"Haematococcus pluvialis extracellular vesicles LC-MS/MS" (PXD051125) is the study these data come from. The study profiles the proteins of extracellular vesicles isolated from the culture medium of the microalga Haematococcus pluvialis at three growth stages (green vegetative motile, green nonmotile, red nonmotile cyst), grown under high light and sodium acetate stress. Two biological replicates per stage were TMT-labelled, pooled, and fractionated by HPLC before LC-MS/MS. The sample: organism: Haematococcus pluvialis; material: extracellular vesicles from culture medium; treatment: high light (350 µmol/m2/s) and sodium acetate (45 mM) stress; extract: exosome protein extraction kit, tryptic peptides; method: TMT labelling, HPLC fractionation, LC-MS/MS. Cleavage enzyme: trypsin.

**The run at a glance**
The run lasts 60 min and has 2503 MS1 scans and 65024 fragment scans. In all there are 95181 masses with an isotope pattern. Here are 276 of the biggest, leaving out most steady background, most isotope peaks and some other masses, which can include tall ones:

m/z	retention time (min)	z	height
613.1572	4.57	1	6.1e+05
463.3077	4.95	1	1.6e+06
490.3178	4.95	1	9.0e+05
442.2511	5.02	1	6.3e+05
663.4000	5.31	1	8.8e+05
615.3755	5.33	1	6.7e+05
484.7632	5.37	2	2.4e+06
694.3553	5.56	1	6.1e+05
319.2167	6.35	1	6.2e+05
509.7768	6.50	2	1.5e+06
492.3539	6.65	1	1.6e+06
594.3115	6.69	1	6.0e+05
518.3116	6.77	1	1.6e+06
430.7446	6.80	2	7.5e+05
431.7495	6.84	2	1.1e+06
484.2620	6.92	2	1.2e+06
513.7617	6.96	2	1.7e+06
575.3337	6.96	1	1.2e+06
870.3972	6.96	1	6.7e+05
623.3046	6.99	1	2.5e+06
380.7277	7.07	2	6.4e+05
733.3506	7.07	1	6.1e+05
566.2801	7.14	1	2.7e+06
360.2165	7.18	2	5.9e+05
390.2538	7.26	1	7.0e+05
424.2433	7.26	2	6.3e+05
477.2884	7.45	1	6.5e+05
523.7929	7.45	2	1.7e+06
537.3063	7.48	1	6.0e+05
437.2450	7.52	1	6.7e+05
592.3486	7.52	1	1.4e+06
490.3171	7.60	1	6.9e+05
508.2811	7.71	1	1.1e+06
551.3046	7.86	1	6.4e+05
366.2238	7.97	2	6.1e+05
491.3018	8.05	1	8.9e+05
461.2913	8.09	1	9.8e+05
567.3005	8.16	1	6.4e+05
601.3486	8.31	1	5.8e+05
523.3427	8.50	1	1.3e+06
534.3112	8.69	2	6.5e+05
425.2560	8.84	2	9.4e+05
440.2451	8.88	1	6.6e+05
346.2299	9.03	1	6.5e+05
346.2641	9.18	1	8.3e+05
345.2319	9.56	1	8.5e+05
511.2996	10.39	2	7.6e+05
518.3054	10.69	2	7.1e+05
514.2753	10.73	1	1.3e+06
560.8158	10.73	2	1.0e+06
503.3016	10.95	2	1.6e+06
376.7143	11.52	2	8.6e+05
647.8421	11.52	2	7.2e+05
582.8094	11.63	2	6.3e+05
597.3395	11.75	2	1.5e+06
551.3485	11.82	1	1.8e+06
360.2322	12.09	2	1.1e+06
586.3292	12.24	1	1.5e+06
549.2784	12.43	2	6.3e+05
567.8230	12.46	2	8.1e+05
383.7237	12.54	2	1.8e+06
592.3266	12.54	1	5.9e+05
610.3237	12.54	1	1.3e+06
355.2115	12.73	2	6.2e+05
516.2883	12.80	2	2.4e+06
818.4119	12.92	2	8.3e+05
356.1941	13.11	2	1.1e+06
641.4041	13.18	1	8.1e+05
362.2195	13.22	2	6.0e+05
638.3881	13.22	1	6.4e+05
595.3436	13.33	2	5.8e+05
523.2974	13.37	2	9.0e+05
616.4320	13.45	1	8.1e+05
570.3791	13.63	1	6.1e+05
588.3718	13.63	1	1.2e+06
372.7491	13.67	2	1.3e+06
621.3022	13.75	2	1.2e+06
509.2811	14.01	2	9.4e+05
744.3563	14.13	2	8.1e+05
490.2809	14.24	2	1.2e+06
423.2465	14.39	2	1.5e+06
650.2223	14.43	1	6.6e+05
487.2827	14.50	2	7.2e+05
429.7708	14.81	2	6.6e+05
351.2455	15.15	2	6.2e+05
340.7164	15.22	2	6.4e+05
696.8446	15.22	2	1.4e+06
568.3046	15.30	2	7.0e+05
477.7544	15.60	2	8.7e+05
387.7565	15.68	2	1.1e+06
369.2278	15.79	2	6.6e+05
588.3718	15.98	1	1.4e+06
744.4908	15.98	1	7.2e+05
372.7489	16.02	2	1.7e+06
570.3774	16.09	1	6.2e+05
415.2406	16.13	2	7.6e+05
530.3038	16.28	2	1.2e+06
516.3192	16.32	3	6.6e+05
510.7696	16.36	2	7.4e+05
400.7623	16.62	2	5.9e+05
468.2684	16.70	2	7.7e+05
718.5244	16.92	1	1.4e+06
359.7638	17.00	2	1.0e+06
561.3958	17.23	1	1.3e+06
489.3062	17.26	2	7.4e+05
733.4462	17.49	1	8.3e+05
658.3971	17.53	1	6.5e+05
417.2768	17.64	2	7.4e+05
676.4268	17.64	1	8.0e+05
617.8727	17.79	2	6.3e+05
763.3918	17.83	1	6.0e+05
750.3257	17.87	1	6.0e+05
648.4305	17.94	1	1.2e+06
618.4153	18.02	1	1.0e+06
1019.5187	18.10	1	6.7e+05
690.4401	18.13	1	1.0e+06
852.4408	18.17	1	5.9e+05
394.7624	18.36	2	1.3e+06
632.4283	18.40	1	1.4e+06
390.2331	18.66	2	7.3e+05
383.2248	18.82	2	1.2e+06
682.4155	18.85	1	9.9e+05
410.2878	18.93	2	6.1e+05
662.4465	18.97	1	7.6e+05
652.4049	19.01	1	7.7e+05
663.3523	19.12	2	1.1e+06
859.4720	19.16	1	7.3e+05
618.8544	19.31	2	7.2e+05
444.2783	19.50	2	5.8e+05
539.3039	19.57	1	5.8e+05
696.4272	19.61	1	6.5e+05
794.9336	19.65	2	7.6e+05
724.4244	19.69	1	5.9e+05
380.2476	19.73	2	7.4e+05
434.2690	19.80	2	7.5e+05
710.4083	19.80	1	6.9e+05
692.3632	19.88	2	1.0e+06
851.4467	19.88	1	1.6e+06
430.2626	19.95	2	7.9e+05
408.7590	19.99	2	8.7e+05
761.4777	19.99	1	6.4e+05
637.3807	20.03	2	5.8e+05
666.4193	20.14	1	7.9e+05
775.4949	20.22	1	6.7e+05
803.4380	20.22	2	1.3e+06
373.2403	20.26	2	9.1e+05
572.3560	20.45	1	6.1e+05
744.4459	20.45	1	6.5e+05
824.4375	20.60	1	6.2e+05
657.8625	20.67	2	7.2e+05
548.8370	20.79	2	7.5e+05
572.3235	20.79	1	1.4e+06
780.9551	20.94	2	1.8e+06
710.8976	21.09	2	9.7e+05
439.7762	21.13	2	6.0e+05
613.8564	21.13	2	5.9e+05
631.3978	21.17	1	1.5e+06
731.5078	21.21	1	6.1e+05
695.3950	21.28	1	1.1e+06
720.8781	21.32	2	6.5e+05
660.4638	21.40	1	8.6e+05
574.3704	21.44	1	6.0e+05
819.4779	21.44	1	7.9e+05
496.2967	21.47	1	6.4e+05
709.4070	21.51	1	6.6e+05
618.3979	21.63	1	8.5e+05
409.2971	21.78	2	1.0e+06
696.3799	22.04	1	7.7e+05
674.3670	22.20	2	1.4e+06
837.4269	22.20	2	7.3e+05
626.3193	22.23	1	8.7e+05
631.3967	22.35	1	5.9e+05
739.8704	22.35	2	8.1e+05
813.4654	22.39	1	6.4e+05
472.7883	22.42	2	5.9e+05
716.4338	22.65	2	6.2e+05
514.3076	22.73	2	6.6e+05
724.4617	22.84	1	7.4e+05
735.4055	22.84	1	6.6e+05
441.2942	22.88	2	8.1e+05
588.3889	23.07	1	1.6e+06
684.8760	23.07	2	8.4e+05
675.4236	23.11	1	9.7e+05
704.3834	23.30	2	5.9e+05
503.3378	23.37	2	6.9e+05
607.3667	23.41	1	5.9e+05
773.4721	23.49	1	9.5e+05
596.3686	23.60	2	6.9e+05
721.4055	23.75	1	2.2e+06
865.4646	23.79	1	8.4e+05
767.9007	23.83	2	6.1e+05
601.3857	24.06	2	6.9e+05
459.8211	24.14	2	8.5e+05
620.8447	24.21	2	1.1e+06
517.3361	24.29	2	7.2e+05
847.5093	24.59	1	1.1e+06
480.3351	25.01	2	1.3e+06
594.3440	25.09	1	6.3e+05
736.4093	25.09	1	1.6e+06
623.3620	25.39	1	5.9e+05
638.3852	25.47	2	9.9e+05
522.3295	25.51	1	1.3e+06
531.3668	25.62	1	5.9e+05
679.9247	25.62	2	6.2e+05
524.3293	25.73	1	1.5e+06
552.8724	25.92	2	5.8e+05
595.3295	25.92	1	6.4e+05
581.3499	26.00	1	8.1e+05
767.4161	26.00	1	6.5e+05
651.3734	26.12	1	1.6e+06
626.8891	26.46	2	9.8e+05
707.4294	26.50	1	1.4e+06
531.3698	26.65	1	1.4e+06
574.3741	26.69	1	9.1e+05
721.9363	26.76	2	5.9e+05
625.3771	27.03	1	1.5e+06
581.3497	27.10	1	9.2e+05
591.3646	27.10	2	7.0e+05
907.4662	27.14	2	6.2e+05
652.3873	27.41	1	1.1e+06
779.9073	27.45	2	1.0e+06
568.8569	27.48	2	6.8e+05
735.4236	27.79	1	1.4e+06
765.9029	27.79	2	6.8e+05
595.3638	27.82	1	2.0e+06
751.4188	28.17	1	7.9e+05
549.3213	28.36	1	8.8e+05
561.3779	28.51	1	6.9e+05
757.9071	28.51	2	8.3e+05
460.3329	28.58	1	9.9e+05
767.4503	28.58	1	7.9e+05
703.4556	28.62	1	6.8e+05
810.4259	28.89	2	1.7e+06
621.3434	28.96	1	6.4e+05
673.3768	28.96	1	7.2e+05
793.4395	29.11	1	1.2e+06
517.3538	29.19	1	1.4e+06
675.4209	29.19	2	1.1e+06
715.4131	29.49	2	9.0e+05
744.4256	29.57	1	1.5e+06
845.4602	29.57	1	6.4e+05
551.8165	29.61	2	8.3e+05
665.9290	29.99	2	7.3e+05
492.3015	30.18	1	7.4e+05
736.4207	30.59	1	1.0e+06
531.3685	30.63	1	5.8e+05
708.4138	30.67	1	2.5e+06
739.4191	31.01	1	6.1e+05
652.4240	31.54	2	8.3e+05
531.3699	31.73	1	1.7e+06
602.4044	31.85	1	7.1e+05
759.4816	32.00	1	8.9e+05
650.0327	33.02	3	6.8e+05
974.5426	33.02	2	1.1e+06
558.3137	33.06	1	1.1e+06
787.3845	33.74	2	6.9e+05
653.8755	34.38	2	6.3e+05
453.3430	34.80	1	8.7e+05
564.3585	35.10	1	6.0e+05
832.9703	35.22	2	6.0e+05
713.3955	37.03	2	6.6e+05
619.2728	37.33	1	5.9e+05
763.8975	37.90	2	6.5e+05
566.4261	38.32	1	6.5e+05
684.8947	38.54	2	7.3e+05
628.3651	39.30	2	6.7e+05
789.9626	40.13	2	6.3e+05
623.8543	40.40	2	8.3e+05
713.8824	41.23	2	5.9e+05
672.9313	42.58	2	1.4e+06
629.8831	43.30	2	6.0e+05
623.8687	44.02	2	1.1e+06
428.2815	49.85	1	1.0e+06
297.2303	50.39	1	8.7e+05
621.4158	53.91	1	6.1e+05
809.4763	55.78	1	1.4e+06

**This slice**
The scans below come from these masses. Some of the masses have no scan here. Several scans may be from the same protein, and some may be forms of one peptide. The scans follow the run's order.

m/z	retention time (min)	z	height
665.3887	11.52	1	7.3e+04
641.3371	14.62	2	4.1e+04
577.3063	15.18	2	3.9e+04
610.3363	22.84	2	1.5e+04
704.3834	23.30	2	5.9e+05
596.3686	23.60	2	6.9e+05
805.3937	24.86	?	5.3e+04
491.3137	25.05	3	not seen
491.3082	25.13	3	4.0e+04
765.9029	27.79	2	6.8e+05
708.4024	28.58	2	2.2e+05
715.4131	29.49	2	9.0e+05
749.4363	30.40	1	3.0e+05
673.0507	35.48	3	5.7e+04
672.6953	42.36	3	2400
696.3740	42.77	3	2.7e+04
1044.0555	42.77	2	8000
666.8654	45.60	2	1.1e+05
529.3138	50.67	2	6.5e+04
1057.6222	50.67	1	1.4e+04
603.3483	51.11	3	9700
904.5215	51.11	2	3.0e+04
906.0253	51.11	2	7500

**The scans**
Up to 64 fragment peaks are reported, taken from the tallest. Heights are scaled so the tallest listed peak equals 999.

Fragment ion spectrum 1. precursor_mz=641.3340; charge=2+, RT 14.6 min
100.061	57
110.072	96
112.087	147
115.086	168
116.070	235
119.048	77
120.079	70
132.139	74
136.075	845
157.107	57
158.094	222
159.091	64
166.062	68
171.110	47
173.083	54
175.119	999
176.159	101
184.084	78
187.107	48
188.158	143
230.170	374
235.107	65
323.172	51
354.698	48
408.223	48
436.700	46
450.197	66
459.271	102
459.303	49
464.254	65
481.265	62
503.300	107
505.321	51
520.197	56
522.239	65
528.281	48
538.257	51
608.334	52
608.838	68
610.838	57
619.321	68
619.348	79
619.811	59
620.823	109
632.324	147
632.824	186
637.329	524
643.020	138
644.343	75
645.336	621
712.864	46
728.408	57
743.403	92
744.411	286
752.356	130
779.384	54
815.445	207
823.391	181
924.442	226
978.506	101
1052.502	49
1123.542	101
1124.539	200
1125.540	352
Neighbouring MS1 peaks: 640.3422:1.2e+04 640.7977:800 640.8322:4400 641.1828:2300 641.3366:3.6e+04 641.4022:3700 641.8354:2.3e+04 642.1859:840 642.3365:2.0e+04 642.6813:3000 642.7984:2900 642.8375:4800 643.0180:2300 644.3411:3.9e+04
Candidates, best first:
1. (tmt)-QTADVAYER (prob. 0.99)
Peak annotations: immonium R-NH3 (112.087), immonium Y (136.075), y1-H2O (157.107), y1-NH3 (158.094), y1 (175.119), intact tag (230.170), int. AY (235.107), y3-NH3 (450.197), b2 (459.271), y4 (538.257), y5-H2O (619.321), parent-H2O++ (632.324), parent-NH3++ (632.824), y5 (637.329), b4 (645.336), b5 (744.411), y6 (752.356), b6 (815.445), y7 (823.391), y8 (924.442), b7 (978.506)

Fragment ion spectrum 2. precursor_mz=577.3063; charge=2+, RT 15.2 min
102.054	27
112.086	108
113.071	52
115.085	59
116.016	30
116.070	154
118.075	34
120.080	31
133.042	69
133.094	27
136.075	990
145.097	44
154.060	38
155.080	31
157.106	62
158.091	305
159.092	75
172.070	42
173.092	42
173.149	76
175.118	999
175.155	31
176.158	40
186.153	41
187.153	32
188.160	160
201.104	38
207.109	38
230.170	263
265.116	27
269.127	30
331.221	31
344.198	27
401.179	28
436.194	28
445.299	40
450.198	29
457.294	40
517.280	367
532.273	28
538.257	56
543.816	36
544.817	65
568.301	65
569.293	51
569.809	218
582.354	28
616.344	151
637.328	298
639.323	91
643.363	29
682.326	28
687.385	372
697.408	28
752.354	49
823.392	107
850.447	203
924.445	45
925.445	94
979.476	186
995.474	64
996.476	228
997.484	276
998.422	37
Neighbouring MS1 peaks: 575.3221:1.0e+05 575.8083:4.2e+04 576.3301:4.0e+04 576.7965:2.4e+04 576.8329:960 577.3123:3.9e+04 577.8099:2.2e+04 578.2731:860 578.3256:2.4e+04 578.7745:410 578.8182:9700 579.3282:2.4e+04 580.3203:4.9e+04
Relative to scan 1, this peptide measures about 128.06 Da lighter. Recurring here: that scan's y1, y4, y5, y6 and y7. Shifted by that mass: scan 1's b4 to 517.280 (b3 here), b5 to 616.344 (b4 here), b6 to 687.385 (b5 here), b7 to 850.447 (b6 here).
Candidates, best first:
1. (tmt)-TADVAYER (prob. 0.99)
Peak annotations: immonium E (102.054), immonium R-NH3 (112.086), immonium Y (136.075), y1-H2O (157.106), y1-NH3 (158.091), y1-NH3 M+1 (159.092), y1 (175.118), intact tag (230.170), y3-NH3 (450.198), b3 (517.280), y4 (538.257), parent-H2O++ (568.301), b4 (616.344), y5 (637.328), b5 (687.385), y6 (752.354), y7 (823.392), b6 (850.447)

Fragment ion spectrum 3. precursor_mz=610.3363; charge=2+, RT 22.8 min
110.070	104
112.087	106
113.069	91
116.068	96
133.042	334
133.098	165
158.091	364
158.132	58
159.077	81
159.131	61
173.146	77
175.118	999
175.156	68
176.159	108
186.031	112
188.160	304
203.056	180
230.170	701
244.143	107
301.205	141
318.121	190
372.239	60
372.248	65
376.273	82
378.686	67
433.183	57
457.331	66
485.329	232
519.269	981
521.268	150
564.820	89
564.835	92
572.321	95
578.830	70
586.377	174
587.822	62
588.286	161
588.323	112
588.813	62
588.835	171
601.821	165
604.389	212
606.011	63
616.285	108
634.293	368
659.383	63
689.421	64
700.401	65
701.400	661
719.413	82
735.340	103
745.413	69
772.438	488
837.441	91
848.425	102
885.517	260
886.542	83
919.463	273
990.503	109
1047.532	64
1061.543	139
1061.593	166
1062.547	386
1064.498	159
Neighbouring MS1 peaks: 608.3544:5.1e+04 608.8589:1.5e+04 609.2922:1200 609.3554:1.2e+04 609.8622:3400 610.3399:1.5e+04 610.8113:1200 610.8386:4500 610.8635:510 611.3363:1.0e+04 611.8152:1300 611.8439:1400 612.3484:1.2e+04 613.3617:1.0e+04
Candidates, best first:
1. (tmt)-AALTN(deam)AIC(cam)R (prob. 0.99)
Peak annotations: immonium R-NH3 (112.087), immonium C(cam) (133.042), y1-NH3 (158.091), y1 (175.118), intact tag (230.170), b1 (301.205), y2-NH3 (318.121), b2 (372.248), a3 (457.331), b3 (485.329), y4 (519.269), b4 (586.377), parent-NH3++ (601.821), y5 (634.293), b5 (701.400), y6 (735.340), b6 (772.438), y7 (848.425), b7 (885.517), y8 (919.463)

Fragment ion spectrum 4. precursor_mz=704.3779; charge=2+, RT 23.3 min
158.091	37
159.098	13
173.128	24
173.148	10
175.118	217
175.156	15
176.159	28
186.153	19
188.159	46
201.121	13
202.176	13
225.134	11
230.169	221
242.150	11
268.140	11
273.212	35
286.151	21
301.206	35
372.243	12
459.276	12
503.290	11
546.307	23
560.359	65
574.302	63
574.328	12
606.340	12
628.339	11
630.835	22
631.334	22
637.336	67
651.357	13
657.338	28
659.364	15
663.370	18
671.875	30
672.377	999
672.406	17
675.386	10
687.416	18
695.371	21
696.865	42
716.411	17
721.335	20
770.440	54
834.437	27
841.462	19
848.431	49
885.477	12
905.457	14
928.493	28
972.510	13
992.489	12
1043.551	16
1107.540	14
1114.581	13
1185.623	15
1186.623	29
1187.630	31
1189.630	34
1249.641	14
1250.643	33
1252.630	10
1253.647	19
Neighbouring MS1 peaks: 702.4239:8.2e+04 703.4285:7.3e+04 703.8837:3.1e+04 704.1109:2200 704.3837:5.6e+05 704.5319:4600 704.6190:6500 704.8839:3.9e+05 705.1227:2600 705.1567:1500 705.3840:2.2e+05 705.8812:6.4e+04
Candidates, best first:
1. (tmt)-AASDM(ox)LASLQR (prob. 0.99)
Peak annotations: y1-NH3 (158.091), y1 (175.118), intact tag (230.169), a1 (273.212), y2-NH3 (286.151), b1 (301.206), b2 (372.243), b3 (459.276), y4 (503.290), a4 (546.307), b4 (574.302), y5 (574.328), b5-CH4SO (657.338), parent-CH4SO++ (672.377), y6 (687.416), parent-H2O++ (695.371), b5 (721.335), b7-CH4SO (841.462), y8-CH4SO (885.477), b7 (905.457), b8-CH4SO (928.493), y9-CH4SO (972.510), b8 (992.489), y10-CH4SO (1043.551), y10 (1107.540)

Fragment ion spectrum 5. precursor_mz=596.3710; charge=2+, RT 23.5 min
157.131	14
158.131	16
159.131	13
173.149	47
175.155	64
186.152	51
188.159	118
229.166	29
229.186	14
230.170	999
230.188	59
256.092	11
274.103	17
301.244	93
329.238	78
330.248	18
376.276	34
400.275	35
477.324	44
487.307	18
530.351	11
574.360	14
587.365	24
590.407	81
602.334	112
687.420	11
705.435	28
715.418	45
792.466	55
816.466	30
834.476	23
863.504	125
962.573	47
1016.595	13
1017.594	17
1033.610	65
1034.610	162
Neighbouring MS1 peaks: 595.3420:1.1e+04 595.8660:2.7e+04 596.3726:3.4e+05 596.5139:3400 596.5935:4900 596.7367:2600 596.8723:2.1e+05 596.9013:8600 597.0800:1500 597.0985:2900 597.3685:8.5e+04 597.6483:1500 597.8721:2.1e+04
Candidates, best first:
1. (tmt)-VASDITK(tmt) (prob. 0.99)
Peak annotations: intact tag (230.170), int. ASD-H2O (256.092), int. ASD (274.103), a1 (301.244), b1 (329.238), y1 (376.276), b2 (400.275), y2 (477.324), b3 (487.307), parent-H2O++ (587.365), y3 (590.407), b4 (602.334), y4-H2O (687.420), y4 (705.435), b5 (715.418), y5 (792.466), b6 (816.466), y6 (863.504)

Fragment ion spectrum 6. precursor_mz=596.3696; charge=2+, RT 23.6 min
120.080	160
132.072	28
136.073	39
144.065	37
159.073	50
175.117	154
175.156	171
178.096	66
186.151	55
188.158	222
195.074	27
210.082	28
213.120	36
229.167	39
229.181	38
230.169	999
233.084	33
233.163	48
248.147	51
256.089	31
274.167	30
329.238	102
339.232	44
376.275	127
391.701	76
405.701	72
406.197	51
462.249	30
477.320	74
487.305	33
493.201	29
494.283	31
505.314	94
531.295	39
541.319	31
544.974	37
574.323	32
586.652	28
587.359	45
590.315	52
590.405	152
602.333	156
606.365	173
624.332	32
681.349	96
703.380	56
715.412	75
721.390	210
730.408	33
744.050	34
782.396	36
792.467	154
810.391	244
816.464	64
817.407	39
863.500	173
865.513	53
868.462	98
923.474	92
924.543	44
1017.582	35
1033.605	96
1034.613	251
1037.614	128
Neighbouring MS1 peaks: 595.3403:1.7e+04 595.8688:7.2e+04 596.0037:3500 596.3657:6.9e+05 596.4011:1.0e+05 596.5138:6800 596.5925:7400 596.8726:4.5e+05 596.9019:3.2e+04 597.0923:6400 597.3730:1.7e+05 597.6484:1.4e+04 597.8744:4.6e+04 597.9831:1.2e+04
Same precursor as scan 5 and at about the same time. Recurring here: that scan's b4, b5, b6, y1, y2, y3, y5 and y6.
Candidates, best first:
1. (tmt)-VASDITK(tmt) (prob. 0.99)
Peak annotations: intact tag (230.169), b1 (329.238), y1 (376.275), y2 (477.320), b3 (487.305), parent-H2O++ (587.359), y3 (590.405), b4 (602.333), b5 (715.412), y5 (792.467), b6 (816.464), y6 (863.500)

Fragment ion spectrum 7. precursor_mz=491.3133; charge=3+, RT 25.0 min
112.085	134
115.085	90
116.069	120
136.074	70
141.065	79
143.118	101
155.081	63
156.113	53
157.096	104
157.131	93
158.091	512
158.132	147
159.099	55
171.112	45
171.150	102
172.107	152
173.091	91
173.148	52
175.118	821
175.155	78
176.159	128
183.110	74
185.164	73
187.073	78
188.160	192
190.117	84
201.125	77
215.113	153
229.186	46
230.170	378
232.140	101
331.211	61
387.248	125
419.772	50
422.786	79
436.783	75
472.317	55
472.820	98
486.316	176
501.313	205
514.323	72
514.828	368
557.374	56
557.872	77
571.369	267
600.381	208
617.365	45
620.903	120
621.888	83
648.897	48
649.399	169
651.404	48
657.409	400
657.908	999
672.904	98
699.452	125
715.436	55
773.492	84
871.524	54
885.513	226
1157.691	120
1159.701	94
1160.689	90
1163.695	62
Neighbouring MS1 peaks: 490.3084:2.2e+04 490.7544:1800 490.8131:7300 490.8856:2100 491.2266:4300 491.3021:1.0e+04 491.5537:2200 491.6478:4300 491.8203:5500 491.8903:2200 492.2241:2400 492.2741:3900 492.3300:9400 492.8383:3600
Candidates, best first:
1. (tmt)-K(tmt)GEVVGIVGR (prob. 0.99)
Peak annotations: immonium R-NH3 (112.085), y1-NH3 (158.091), y1 (175.118), y2-NH3 (215.113), intact tag (230.170), y2 (232.140), y3 (331.211), b3++ (387.248), b4++ (436.783), b5++ (486.316), y5 (501.313), b6++ (514.828), b7++ (571.369), y6 (600.381), b8++ (620.903), y7 (699.452), b3 (773.492), y9 (885.513)

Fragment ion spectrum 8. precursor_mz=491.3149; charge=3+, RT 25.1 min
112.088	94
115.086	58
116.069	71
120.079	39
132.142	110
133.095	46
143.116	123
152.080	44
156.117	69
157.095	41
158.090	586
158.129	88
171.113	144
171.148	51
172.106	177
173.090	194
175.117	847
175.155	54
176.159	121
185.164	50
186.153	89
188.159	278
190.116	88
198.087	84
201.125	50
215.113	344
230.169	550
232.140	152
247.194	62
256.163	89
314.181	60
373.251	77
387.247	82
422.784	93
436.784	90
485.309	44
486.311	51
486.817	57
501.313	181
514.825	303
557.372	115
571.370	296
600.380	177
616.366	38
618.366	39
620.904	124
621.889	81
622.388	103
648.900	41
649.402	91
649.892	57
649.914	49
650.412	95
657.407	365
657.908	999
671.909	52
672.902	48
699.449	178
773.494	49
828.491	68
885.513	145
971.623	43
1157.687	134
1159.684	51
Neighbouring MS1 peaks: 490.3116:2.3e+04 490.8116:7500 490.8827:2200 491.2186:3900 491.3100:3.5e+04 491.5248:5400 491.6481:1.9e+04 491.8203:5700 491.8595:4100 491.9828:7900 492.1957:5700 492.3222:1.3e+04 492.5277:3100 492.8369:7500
The same precursor as scan 7 and at about the same time. The peaks in common include that scan's b7++, b8++, y1, y2, y5, y6, y7 and y9.
Candidates, best first:
1. (tmt)-K(tmt)GEVVGIVGR (prob. 0.99)
Peak annotations: immonium R-NH3 (112.088), int. GI-CO (143.116), int. VG (157.095), y1-NH3 (158.090), int. GI (171.113), y1 (175.117), y2-NH3 (215.113), intact tag (230.169), y2 (232.140), int. VVG (256.163), y3-NH3 (314.181), b3++ (387.247), b4++ (436.784), parent-H2O+++ (485.309), b5++ (486.311), b5++ M+1 (486.817), y5 (501.313), b6++ (514.825), b7++ (571.370), y6 (600.380), b8++ (620.904), y7 (699.449), b3 (773.494), y8 (828.491), y9 (885.513), b5 (971.623)

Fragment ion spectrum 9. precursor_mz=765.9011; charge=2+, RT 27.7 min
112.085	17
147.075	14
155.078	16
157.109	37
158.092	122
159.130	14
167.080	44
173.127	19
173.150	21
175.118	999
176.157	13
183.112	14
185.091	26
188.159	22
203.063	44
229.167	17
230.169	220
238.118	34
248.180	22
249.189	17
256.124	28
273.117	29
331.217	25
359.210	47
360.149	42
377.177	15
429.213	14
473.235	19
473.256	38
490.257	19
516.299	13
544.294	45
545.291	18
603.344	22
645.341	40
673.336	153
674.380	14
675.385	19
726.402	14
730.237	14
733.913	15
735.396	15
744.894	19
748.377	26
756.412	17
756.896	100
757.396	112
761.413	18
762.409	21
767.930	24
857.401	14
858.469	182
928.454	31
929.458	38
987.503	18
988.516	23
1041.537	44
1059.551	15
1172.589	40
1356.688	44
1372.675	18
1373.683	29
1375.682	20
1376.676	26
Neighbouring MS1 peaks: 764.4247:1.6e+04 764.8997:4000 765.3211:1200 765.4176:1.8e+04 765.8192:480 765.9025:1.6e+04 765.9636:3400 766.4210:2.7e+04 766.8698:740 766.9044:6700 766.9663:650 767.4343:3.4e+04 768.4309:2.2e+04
Candidates, best first:
1. (tmt)-ENAEPSALLSDR (prob. 0.99)
Peak annotations: immonium R-NH3 (112.085), y1-H2O (157.109), y1-NH3 (158.092), int. PS-H2O (167.080), y1 (175.118), int. PS (185.091), intact tag (230.169), y2-NH3 (273.117), a1 (331.217), b1 (359.210), y3-NH3 (360.149), y3 (377.177), y4-NH3 (473.235), b2 (473.256), y4 (490.257), a3 (516.299), b3 (544.294), y5 (603.344), a4 (645.341), b4 (673.336), y6 (674.380), parent-H2O++ (756.896), parent-NH3++ (757.396), y7 (761.413), y8 (858.469), b7 (928.454), y9 (987.503), b8 (1041.537), y11 (1172.589), b11 (1356.688)

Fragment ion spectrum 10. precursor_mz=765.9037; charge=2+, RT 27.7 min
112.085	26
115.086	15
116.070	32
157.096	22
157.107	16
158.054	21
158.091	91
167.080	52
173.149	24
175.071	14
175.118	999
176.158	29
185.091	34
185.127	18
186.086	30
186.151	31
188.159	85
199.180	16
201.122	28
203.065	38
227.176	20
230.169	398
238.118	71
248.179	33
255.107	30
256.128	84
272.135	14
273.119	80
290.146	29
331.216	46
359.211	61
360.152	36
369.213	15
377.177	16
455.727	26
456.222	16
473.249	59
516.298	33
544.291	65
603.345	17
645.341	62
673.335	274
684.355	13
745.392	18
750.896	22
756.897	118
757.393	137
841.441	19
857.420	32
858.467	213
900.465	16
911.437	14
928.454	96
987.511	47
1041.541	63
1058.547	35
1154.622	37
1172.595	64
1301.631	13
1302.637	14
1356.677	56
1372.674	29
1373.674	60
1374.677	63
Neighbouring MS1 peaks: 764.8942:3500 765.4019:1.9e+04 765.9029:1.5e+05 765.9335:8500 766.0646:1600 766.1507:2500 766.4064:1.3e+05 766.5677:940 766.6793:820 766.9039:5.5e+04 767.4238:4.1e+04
The same precursor as scan 9 and at about the same time. The peaks in common include scan 9's b8, b11, y1, y3, y5, y8, y9 and y11.
Candidates, best first:
1. (tmt)-ENAEPSALLSDR (prob. 0.99)
Peak annotations: int. PS-CO (157.096), y1-H2O (157.107), y1-NH3 (158.091), int. PS-H2O (167.080), int. SD-CO (175.071), y1 (175.118), int. PS (185.091), int. AL (185.127), int. NA (186.086), int. LL-CO (199.180), int. LS (201.122), int. SD (203.065), int. LL (227.176), intact tag (230.169), int. PSA-H2O (238.118), int. PSA (256.128), y2-H2O (272.135), y2-NH3 (273.119), y2 (290.146), a1 (331.216), b1 (359.211), y3-NH3 (360.152), int. PSAL (369.213), y3 (377.177), b2 (473.249), a3 (516.298), b3 (544.291), y5 (603.345), a4 (645.341), b4 (673.335), parent-H2O++ (756.897), parent-NH3++ (757.393), y8-NH3 (841.441), b6 (857.420), y8 (858.467), a7 (900.465), b7-NH3 (911.437), b7 (928.454), y9 (987.511), b8 (1041.541), y10 (1058.547), b9 (1154.622), y11 (1172.595), b11 (1356.677)

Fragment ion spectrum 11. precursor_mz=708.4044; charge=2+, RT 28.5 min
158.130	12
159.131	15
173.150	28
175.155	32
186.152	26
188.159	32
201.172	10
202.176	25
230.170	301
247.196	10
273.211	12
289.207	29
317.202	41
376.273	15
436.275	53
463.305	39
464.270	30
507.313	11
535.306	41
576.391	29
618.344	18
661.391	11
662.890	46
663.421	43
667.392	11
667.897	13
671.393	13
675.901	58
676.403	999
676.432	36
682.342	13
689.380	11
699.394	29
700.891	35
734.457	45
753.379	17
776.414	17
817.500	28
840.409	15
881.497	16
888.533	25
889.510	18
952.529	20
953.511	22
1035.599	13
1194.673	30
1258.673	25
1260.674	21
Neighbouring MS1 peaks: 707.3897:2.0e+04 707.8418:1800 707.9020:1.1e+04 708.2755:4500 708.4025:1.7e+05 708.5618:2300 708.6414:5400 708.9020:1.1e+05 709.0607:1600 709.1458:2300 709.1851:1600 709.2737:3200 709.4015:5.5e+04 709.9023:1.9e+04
Candidates, best first:
1. (tmt)-SFAM(ox)ASISK(tmt) (prob. 0.99)
Peak annotations: intact tag (230.170), a1 (289.207), b1 (317.202), y1 (376.273), a2 (436.275), y2 (463.305), b2 (464.270), a3 (507.313), b3 (535.306), y3 (576.391), b4-CH4SO (618.344), y4 (663.421), parent-CH4SO++ (676.403), b4 (682.342), b5-CH4SO (689.380), parent-H2O++ (699.394), y5 (734.457), b5 (753.379), b6-CH4SO (776.414), y6-CH4SO (817.500), b6 (840.409), y6 (881.497), y7-CH4SO (888.533), y7 (952.529), y8-CH4SO (1035.599)

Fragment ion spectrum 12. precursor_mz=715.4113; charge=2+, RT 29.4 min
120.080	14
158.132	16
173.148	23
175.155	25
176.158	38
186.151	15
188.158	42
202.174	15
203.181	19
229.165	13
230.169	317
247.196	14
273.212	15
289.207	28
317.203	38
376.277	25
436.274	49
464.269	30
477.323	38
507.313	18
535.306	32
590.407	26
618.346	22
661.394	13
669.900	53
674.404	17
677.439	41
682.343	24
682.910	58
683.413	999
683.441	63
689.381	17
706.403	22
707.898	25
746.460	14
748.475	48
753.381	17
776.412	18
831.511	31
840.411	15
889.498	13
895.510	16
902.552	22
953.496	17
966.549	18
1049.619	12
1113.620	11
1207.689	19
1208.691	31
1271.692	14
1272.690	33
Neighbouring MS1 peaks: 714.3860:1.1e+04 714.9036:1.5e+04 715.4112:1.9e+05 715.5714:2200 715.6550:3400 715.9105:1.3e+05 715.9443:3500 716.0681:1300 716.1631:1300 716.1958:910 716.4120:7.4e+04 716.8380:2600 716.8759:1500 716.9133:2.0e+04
Candidates, best first:
1. (tmt)-SFAM(ox)ASITK(tmt) (prob. 0.99)
Peak annotations: immonium F (120.080), intact tag (230.169), a1 (289.207), b1 (317.203), y1 (376.277), a2 (436.274), b2 (464.269), y2 (477.323), a3 (507.313), b3 (535.306), y3 (590.407), b4-CH4SO (618.346), y4 (677.439), b4 (682.343), parent-CH4SO++ (683.413), b5-CH4SO (689.381), parent-H2O++ (706.403), y5 (748.475), b5 (753.381), b6-CH4SO (776.412), y6-CH4SO (831.511), b6 (840.411), b7-CH4SO (889.498), y6 (895.510), y7-CH4SO (902.552), b7 (953.496), y7 (966.549), y8-CH4SO (1049.619), y8 (1113.620)

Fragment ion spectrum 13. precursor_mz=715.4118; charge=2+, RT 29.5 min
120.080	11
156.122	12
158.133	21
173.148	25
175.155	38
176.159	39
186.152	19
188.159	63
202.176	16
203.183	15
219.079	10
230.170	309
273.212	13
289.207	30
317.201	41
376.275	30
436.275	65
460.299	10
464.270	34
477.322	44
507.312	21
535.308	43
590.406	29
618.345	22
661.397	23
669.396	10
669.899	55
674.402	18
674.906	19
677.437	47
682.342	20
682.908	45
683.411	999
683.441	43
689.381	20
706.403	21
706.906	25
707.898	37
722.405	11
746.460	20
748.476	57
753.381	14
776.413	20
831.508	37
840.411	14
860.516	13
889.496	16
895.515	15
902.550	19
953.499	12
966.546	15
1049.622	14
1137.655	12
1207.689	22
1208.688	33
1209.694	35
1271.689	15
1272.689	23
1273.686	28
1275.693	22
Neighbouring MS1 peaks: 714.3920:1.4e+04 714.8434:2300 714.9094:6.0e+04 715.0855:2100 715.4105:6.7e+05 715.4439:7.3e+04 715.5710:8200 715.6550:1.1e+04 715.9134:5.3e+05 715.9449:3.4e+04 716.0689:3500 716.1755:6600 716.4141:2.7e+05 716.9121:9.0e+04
Same precursor as scan 12 and at about the same time. The peaks in common include that scan's b7, y1, y2, y3, y4, y5, y6 and y7.
Candidates, best first:
1. (tmt)-SFAM(ox)ASITK(tmt) (prob. 0.99)
Peak annotations: immonium F (120.080), intact tag (230.170), a1 (289.207), b1 (317.201), y1 (376.275), a2 (436.275), y2-NH3 (460.299), b2 (464.270), y2 (477.322), a3 (507.312), b3 (535.308), y3 (590.406), b4-CH4SO (618.345), y4 (677.437), b4 (682.342), parent-CH4SO++ (683.411), b5-CH4SO (689.381), parent-H2O++ (706.403), parent-H2O++ M+1 (706.906), y5 (748.476), b5 (753.381), b6-CH4SO (776.413), y6-CH4SO (831.508), b6 (840.411), b7-CH4SO (889.496), y6 (895.515), y7-CH4SO (902.550), b7 (953.499), y7 (966.546), y8-CH4SO (1049.622)

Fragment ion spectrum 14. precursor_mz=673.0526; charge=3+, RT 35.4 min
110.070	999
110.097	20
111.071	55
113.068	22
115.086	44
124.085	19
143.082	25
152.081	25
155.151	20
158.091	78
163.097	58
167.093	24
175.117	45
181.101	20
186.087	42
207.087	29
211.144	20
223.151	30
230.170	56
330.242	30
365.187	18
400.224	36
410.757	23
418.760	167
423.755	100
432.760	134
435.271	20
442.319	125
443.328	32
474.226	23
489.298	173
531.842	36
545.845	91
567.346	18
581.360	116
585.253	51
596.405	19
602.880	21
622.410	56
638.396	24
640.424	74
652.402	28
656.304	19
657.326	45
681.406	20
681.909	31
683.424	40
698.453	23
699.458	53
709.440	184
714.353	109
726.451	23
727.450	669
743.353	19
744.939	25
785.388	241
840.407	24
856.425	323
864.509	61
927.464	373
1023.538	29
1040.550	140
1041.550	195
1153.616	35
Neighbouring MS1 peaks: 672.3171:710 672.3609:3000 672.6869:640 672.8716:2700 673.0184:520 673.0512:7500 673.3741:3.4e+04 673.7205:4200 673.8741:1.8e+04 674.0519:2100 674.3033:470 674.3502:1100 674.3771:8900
Candidates, best first:
1. (tmt)-VLPTSHLLAAAGGAEQPR (prob. 0.99)
Peak annotations: immonium H (110.070), int. AA-CO (115.086), int. AA (143.082), y1-NH3 (158.091), y1 (175.117), int. AGG (186.087), int. LP (211.144), intact tag (230.170), y3 (400.224), b6-H2O++ (423.755), b6++ (432.760), int. HLLA (435.271), b2 (442.319), b7++ (489.298), b8++ (545.845), b9++ (581.360), b4-H2O (622.410), b4 (640.424), b11++ (652.402), y6 (657.326), a5 (699.458), b5-H2O (709.440), y7 (714.353), b5 (727.450), b14++ (744.939), y8 (785.388), y9 (856.425), b6 (864.509), y10 (927.464), y11-NH3 (1023.538), y11 (1040.550), y12 (1153.616)

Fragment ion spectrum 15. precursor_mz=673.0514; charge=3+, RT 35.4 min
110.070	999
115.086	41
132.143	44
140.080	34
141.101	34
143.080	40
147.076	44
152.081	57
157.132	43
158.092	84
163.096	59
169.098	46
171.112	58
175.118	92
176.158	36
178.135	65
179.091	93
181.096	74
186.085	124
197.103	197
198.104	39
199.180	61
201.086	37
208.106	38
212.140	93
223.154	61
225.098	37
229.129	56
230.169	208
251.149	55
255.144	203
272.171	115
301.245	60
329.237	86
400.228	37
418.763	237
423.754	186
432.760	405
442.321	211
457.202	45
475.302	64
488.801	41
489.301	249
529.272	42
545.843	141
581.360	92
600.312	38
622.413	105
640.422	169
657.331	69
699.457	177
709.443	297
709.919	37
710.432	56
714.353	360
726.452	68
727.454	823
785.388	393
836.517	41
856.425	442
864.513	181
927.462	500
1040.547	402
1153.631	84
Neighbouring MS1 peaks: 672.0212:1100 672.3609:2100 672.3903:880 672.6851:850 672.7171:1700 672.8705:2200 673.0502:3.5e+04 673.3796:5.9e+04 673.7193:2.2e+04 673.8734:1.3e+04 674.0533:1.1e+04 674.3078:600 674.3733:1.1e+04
Same precursor as scan 14 and at about the same time. The peaks in common include scan 14's y3, y6, y7, y8, y9, y10, y11 and y12.
Candidates, best first:
1. (tmt)-VLPTSHLLAAAGGAEQPR (prob. 0.99)
Peak annotations: immonium H (110.070), int. AA-CO (115.086), int. AA (143.080), y1-NH3 (158.092), y1 (175.118), int. SH-CO (197.103), int. SH-CO M+1 (198.104), int. AE (201.086), int. HL-CO (223.154), int. SH (225.098), intact tag (230.169), int. HL (251.149), y2-NH3 (255.144), y2 (272.171), a1 (301.245), b1 (329.237), y3 (400.228), b6-H2O++ (423.754), b6++ (432.760), b2 (442.321), b7++ (489.301), y4 (529.272), b8++ (545.843), b9++ (581.360), y5 (600.312), b4-H2O (622.413), b4 (640.422), y6 (657.331), a5 (699.457), b5-H2O (709.443), y7 (714.353), b5 (727.454), y8 (785.388), a6 (836.517), y9 (856.425), b6 (864.513), y10 (927.462), y11 (1040.547), y12 (1153.631)

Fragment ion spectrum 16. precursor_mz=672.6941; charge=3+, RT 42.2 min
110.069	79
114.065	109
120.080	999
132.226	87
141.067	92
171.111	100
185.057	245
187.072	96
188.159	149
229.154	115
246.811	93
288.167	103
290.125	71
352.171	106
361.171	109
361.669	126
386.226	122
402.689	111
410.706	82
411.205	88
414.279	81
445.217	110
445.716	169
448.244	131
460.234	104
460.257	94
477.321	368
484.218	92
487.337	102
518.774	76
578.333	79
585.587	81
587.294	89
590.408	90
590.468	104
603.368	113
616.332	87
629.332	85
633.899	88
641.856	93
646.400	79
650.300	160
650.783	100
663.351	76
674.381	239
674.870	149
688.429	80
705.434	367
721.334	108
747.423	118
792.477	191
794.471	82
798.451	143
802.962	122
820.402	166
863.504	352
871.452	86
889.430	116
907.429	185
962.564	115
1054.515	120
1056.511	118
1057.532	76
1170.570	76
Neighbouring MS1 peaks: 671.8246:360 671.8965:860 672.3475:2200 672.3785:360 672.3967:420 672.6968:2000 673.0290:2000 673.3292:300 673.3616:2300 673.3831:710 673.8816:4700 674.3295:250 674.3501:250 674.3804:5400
Compared with scan 5, this peptide measures about 824.33 Da heavier. The peaks in common include scan 5's y2, y3, y4, y5 and y6.
Candidates, best first:
1. (tmt)-M(ox)ASDAVSFVASDITK(tmt) (prob. 0.99)
Peak annotations: immonium F (120.080), b2 (448.244), y2 (477.321), y3 (590.408), b4 (650.300), y4 (705.434), b5 (721.334), y5 (792.477), b6 (820.402), y6 (863.504), b7-H2O (889.430), b7 (907.429), y7 (962.564), b8 (1054.515)

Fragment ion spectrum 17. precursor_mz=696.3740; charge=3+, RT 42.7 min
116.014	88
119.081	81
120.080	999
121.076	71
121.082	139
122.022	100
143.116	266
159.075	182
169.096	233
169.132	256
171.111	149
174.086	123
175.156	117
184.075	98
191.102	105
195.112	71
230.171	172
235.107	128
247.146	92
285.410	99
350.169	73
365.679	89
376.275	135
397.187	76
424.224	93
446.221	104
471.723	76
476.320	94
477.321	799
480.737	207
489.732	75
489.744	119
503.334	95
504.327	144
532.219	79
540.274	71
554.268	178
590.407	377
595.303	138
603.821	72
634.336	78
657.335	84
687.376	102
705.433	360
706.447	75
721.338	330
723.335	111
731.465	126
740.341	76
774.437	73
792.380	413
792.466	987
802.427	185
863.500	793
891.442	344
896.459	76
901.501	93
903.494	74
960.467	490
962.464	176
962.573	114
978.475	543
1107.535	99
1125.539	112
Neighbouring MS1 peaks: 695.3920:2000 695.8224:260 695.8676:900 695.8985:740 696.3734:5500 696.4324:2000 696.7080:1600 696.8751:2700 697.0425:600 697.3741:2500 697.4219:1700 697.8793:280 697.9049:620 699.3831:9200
Compared with scan 16, the neutral mass is about 71.04 Da heavier. The peaks in common include scan 16's y2, y3, y4, y5, y6 and y7. Shifted by that mass: scan 16's b4 to 721.338 (b5 here), b5 to 792.380 (b6 here), b6 to 891.442 (b7 here), b7 to 978.475 (b8 here), b8 to 1125.539 (b9 here).
Candidates, best first:
1. (tmt)-AM(ox)ASDAVSFVASDITK(tmt) (prob. 0.99)
Peak annotations: immonium F (120.080), immonium F M+1 (121.082), int. AS (159.075), int. AV (171.111), intact tag (230.171), int. SF (235.107), y1 (376.275), y2 (477.321), y3 (590.407), b5-CH4SO (657.335), y4 (705.433), b5 (721.338), b6 (792.380), y5 (792.466), y6 (863.500), b7 (891.442), b8-H2O (960.467), y7 (962.573), b8 (978.475), b9-H2O (1107.535), b9 (1125.539)

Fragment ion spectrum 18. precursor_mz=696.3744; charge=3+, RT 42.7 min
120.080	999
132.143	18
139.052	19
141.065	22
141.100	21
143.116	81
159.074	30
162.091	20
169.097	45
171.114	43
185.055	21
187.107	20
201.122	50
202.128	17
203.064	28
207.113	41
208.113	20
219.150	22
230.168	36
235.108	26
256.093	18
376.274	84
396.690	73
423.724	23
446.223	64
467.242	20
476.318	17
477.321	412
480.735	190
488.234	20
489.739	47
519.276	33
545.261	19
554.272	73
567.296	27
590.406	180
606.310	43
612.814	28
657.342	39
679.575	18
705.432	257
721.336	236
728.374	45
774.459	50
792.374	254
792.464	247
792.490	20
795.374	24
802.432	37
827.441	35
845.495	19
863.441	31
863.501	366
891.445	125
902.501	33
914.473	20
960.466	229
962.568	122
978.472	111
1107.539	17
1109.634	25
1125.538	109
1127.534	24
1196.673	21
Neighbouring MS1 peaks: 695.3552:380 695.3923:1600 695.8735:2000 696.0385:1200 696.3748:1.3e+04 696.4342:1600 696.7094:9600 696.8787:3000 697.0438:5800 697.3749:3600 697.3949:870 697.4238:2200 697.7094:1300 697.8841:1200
Same precursor as scan 17 and at about the same time. Recurring here: scan 17's b9, y1, y2, y3, y4, y5, y6 and y7.
Candidates, best first:
1. (tmt)-AM(ox)ASDAVSFVASDITK(tmt) (prob. 0.99)
Peak annotations: immonium F (120.080), int. AS-H2O (141.065), int. AV-CO (143.116), int. AS (159.074), int. VS-H2O (169.097), int. AV (171.114), int. SD-H2O (185.055), int. VS (187.107), int. SD (203.064), int. SF-CO (207.113), intact tag (230.168), int. SF (235.108), y1 (376.274), y2 (477.321), b3 (519.276), y3 (590.406), b4 (606.310), b5-CH4SO (657.342), y4 (705.432), b5 (721.336), b6-CH4SO (728.374), y5-H2O (774.459), b6 (792.374), y5 (792.464), b7-CH4SO (827.441), y6-H2O (845.495), a7 (863.441), y6 (863.501), b7 (891.445), b8-CH4SO (914.473), b8-H2O (960.466), y7 (962.568), b8 (978.472), b9-H2O (1107.539), y8 (1109.634), b9 (1125.538), y9 (1196.673)

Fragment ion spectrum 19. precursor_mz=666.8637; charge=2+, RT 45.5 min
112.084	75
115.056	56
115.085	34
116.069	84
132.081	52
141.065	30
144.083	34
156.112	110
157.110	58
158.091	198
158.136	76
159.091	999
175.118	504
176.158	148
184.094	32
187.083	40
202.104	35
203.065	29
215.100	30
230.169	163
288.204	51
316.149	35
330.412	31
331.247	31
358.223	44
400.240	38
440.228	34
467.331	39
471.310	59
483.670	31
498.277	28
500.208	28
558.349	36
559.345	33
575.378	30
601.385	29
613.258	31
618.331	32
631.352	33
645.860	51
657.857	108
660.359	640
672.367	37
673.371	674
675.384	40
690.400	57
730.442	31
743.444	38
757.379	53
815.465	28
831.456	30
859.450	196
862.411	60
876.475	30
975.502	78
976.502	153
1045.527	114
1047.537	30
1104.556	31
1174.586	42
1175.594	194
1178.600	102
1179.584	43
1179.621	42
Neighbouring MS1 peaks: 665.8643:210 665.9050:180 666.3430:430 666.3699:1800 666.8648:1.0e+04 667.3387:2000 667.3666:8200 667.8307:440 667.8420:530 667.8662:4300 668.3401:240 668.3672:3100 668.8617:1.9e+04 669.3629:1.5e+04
Candidates, best first:
1. (tmt)-QISDWWLR (prob. 0.99)
Peak annotations: y1-NH3 (158.091), immonium W (159.091), y1 (175.118), int. SD (203.065), intact tag (230.169), y2 (288.204), int. ISD (316.149), b2 (471.310), b3 (558.349), parent-H2O++ (657.857), y4 (660.359), b4 (673.371), y5-H2O (757.379), a5 (831.456), b5 (859.450), y6 (862.411), y7 (975.502), b6 (1045.527)

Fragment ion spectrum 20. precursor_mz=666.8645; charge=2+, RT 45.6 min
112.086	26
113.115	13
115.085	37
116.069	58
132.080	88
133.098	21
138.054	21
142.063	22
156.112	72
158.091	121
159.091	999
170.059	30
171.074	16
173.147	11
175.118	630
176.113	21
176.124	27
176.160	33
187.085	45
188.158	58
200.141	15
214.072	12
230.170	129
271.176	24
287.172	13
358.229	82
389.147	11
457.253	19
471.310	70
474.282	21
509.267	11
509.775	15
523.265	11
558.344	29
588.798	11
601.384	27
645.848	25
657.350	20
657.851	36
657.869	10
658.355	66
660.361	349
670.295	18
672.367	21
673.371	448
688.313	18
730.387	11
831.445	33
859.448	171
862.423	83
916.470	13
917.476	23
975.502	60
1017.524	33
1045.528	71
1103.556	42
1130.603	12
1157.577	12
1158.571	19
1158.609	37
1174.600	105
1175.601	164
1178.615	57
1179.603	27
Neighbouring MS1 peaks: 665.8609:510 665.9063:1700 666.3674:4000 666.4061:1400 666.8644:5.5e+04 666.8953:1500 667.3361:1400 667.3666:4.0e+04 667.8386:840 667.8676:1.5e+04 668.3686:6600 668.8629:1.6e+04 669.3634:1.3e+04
Same precursor as scan 19 and at about the same time. Shared peaks include scan 19's b3, b4, b5, b6, y1, y4, y6 and y7.
Candidates, best first:
1. (tmt)-QISDWWLR (prob. 0.99)
Peak annotations: immonium R-NH3 (112.086), y1-NH3 (158.091), immonium W (159.091), y1 (175.118), y1 M+1 (176.124), intact tag (230.170), y2-NH3 (271.176), b1 (358.229), int. SDW (389.147), y3-NH3 (457.253), b2 (471.310), y3 (474.282), b3 (558.344), parent-NH3++ (658.355), y4 (660.361), b4 (673.371), b5 (859.448), y6 (862.423), y7 (975.502), b6 (1045.528), b7 (1158.609)

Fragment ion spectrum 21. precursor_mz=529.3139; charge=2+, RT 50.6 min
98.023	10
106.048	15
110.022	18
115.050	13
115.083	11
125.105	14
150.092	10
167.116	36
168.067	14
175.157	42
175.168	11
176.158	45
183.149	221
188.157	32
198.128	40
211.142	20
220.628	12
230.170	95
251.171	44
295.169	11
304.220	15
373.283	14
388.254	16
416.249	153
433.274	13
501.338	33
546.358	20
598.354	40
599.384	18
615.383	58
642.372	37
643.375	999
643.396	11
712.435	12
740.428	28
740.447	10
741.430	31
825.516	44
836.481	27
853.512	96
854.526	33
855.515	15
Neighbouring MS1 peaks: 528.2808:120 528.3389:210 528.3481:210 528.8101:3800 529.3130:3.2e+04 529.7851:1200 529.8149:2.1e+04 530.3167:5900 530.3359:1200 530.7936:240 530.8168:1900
Candidates, best first:
1. (tmt)-WINPIVS (prob. 0.90)
Peak annotations: y1 (106.048), int. PI-CO (183.149), int. PI (211.142), intact tag (230.170), a1 (388.254), b1 (416.249), a2 (501.338), a3 (615.383), b3 (643.375), a4 (712.435), b4 (740.428), a5 (825.516), b5-NH3 (836.481), b5 (853.512)

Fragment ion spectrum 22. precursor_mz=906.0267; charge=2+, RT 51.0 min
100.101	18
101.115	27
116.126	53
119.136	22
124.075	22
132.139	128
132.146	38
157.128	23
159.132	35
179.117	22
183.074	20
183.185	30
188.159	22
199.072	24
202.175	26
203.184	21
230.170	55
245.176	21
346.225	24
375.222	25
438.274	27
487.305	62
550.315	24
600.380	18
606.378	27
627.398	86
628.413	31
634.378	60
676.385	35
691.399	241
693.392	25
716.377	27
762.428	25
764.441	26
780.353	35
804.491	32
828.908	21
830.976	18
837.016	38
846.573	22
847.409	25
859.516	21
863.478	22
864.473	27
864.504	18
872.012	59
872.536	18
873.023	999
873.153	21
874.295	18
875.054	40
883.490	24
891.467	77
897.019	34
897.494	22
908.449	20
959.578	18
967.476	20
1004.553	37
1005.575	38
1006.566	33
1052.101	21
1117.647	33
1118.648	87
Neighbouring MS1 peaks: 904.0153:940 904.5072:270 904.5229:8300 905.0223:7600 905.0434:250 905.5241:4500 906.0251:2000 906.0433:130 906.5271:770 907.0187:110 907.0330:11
Candidates, best first:
1. (tmt)-GSIFQELLPAM(ox)K(tmt) isolated at M+3 (prob. 0.99)
Peak annotations: intact tag (230.170), a2 (346.225), b3 (487.305), a4 (606.378), y4-CH4SO (627.398), b4 (634.378), y4 (691.399), b5 (762.428), y5 (804.491), a6 (863.478), a6 M+1 (864.473), b6 (891.467), b7 (1004.553), b8 (1117.647), b8 M+1 (1118.648)

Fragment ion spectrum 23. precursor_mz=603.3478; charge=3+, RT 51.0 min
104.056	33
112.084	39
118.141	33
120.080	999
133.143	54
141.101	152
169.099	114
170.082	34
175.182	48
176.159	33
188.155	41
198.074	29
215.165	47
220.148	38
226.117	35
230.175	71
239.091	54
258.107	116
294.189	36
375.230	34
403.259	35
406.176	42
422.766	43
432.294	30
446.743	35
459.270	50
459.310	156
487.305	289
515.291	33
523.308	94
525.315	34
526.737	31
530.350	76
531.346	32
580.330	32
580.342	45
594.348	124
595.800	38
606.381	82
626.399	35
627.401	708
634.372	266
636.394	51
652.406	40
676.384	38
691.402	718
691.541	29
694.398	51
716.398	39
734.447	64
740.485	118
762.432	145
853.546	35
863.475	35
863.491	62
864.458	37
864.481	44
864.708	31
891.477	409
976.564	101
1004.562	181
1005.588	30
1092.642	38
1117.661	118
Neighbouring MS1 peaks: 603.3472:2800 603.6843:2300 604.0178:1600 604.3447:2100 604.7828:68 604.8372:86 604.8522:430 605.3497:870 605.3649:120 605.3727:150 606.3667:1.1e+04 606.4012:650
Candidates, best first:
1. (tmt)-GSIFQELLPAM(ox)K(tmt) (prob. 0.99)
Peak annotations: immonium F (120.080), int. PA-CO (141.101), int. PA (169.099), int. QE (258.107), a3 (459.310), b3 (487.305), y7-NH3++ (515.291), y2 (523.308), y3-CH4SO (530.350), y3 (594.348), a4 (606.381), y4-CH4SO (627.401), b4 (634.372), y4 (691.402), y5-CH4SO (740.485), b5 (762.432), b6 (891.477), a7 (976.564), b7 (1004.562), b8 (1117.661)

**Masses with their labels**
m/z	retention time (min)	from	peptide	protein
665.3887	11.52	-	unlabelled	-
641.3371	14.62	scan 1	(tmt)-QTADVAYER	ABC transporter (A0A6A0A2V3)
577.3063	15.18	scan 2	(tmt)-TADVAYER	ABC transporter (A0A6A0A2V3)
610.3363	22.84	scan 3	(tmt)-AALTN(deam)AIC(cam)R	ABC transporter (A0A6A0A2V3)
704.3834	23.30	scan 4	(tmt)-AASDM(ox)LASLQR	ABC transporter (A0A6A0A2V3)
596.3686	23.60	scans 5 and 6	(tmt)-VASDITK(tmt)	ABC transporter (A0A6A0A2V3)
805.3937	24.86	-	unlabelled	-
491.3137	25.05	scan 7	(tmt)-K(tmt)GEVVGIVGR	ABC transporter (A0A6A0A2V3)
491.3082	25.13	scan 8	(tmt)-K(tmt)GEVVGIVGR	ABC transporter (A0A6A0A2V3)
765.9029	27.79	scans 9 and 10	(tmt)-ENAEPSALLSDR	a variant or close relative of ABC transporter (A0A6A0A2V3)
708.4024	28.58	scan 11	(tmt)-SFAM(ox)ASISK(tmt)	ABC transporter (A0A6A0A2V3)
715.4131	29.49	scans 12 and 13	(tmt)-SFAM(ox)ASITK(tmt)	a variant or close relative of ABC transporter (A0A6A0A2V3)
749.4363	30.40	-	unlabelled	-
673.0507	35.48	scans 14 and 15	(tmt)-VLPTSHLLAAAGGAEQPR	ABC transporter (A0A6A0A2V3)
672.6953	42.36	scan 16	(tmt)-M(ox)ASDAVSFVASDITK(tmt)	ABC transporter (A0A6A0A2V3)
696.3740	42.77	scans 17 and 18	(tmt)-AM(ox)ASDAVSFVASDITK(tmt)	ABC transporter (A0A6A0A2V3)
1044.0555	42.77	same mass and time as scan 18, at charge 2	(tmt)-AM(ox)ASDAVSFVASDITK(tmt)	ABC transporter (A0A6A0A2V3)
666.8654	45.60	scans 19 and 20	(tmt)-QISDWWLR	ABC transporter (A0A6A0A2V3)
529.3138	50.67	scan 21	(tmt)-WINPIVS	ABC transporter (A0A6A0A2V3)
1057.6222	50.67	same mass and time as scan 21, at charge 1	(tmt)-WINPIVS	ABC transporter (A0A6A0A2V3)
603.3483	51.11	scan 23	(tmt)-GSIFQELLPAM(ox)K(tmt)	ABC transporter (A0A6A0A2V3)
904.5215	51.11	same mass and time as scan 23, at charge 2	(tmt)-GSIFQELLPAM(ox)K(tmt)	ABC transporter (A0A6A0A2V3)
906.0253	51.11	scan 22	(tmt)-GSIFQELLPAM(ox)K(tmt) isolated at M+3	ABC transporter (A0A6A0A2V3)

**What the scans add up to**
- Scans 1, 2, 3, 4, 5, 6, 7, 8, 9, 10, 11, 12, 13, 14, 15, 16, 17, 18, 19, 20, 21, 22 and 23: 15 peptides of ABC transporter (HaLaN_24770, A0A6A0A2V3, Haematococcus lacustris) or of its close relatives.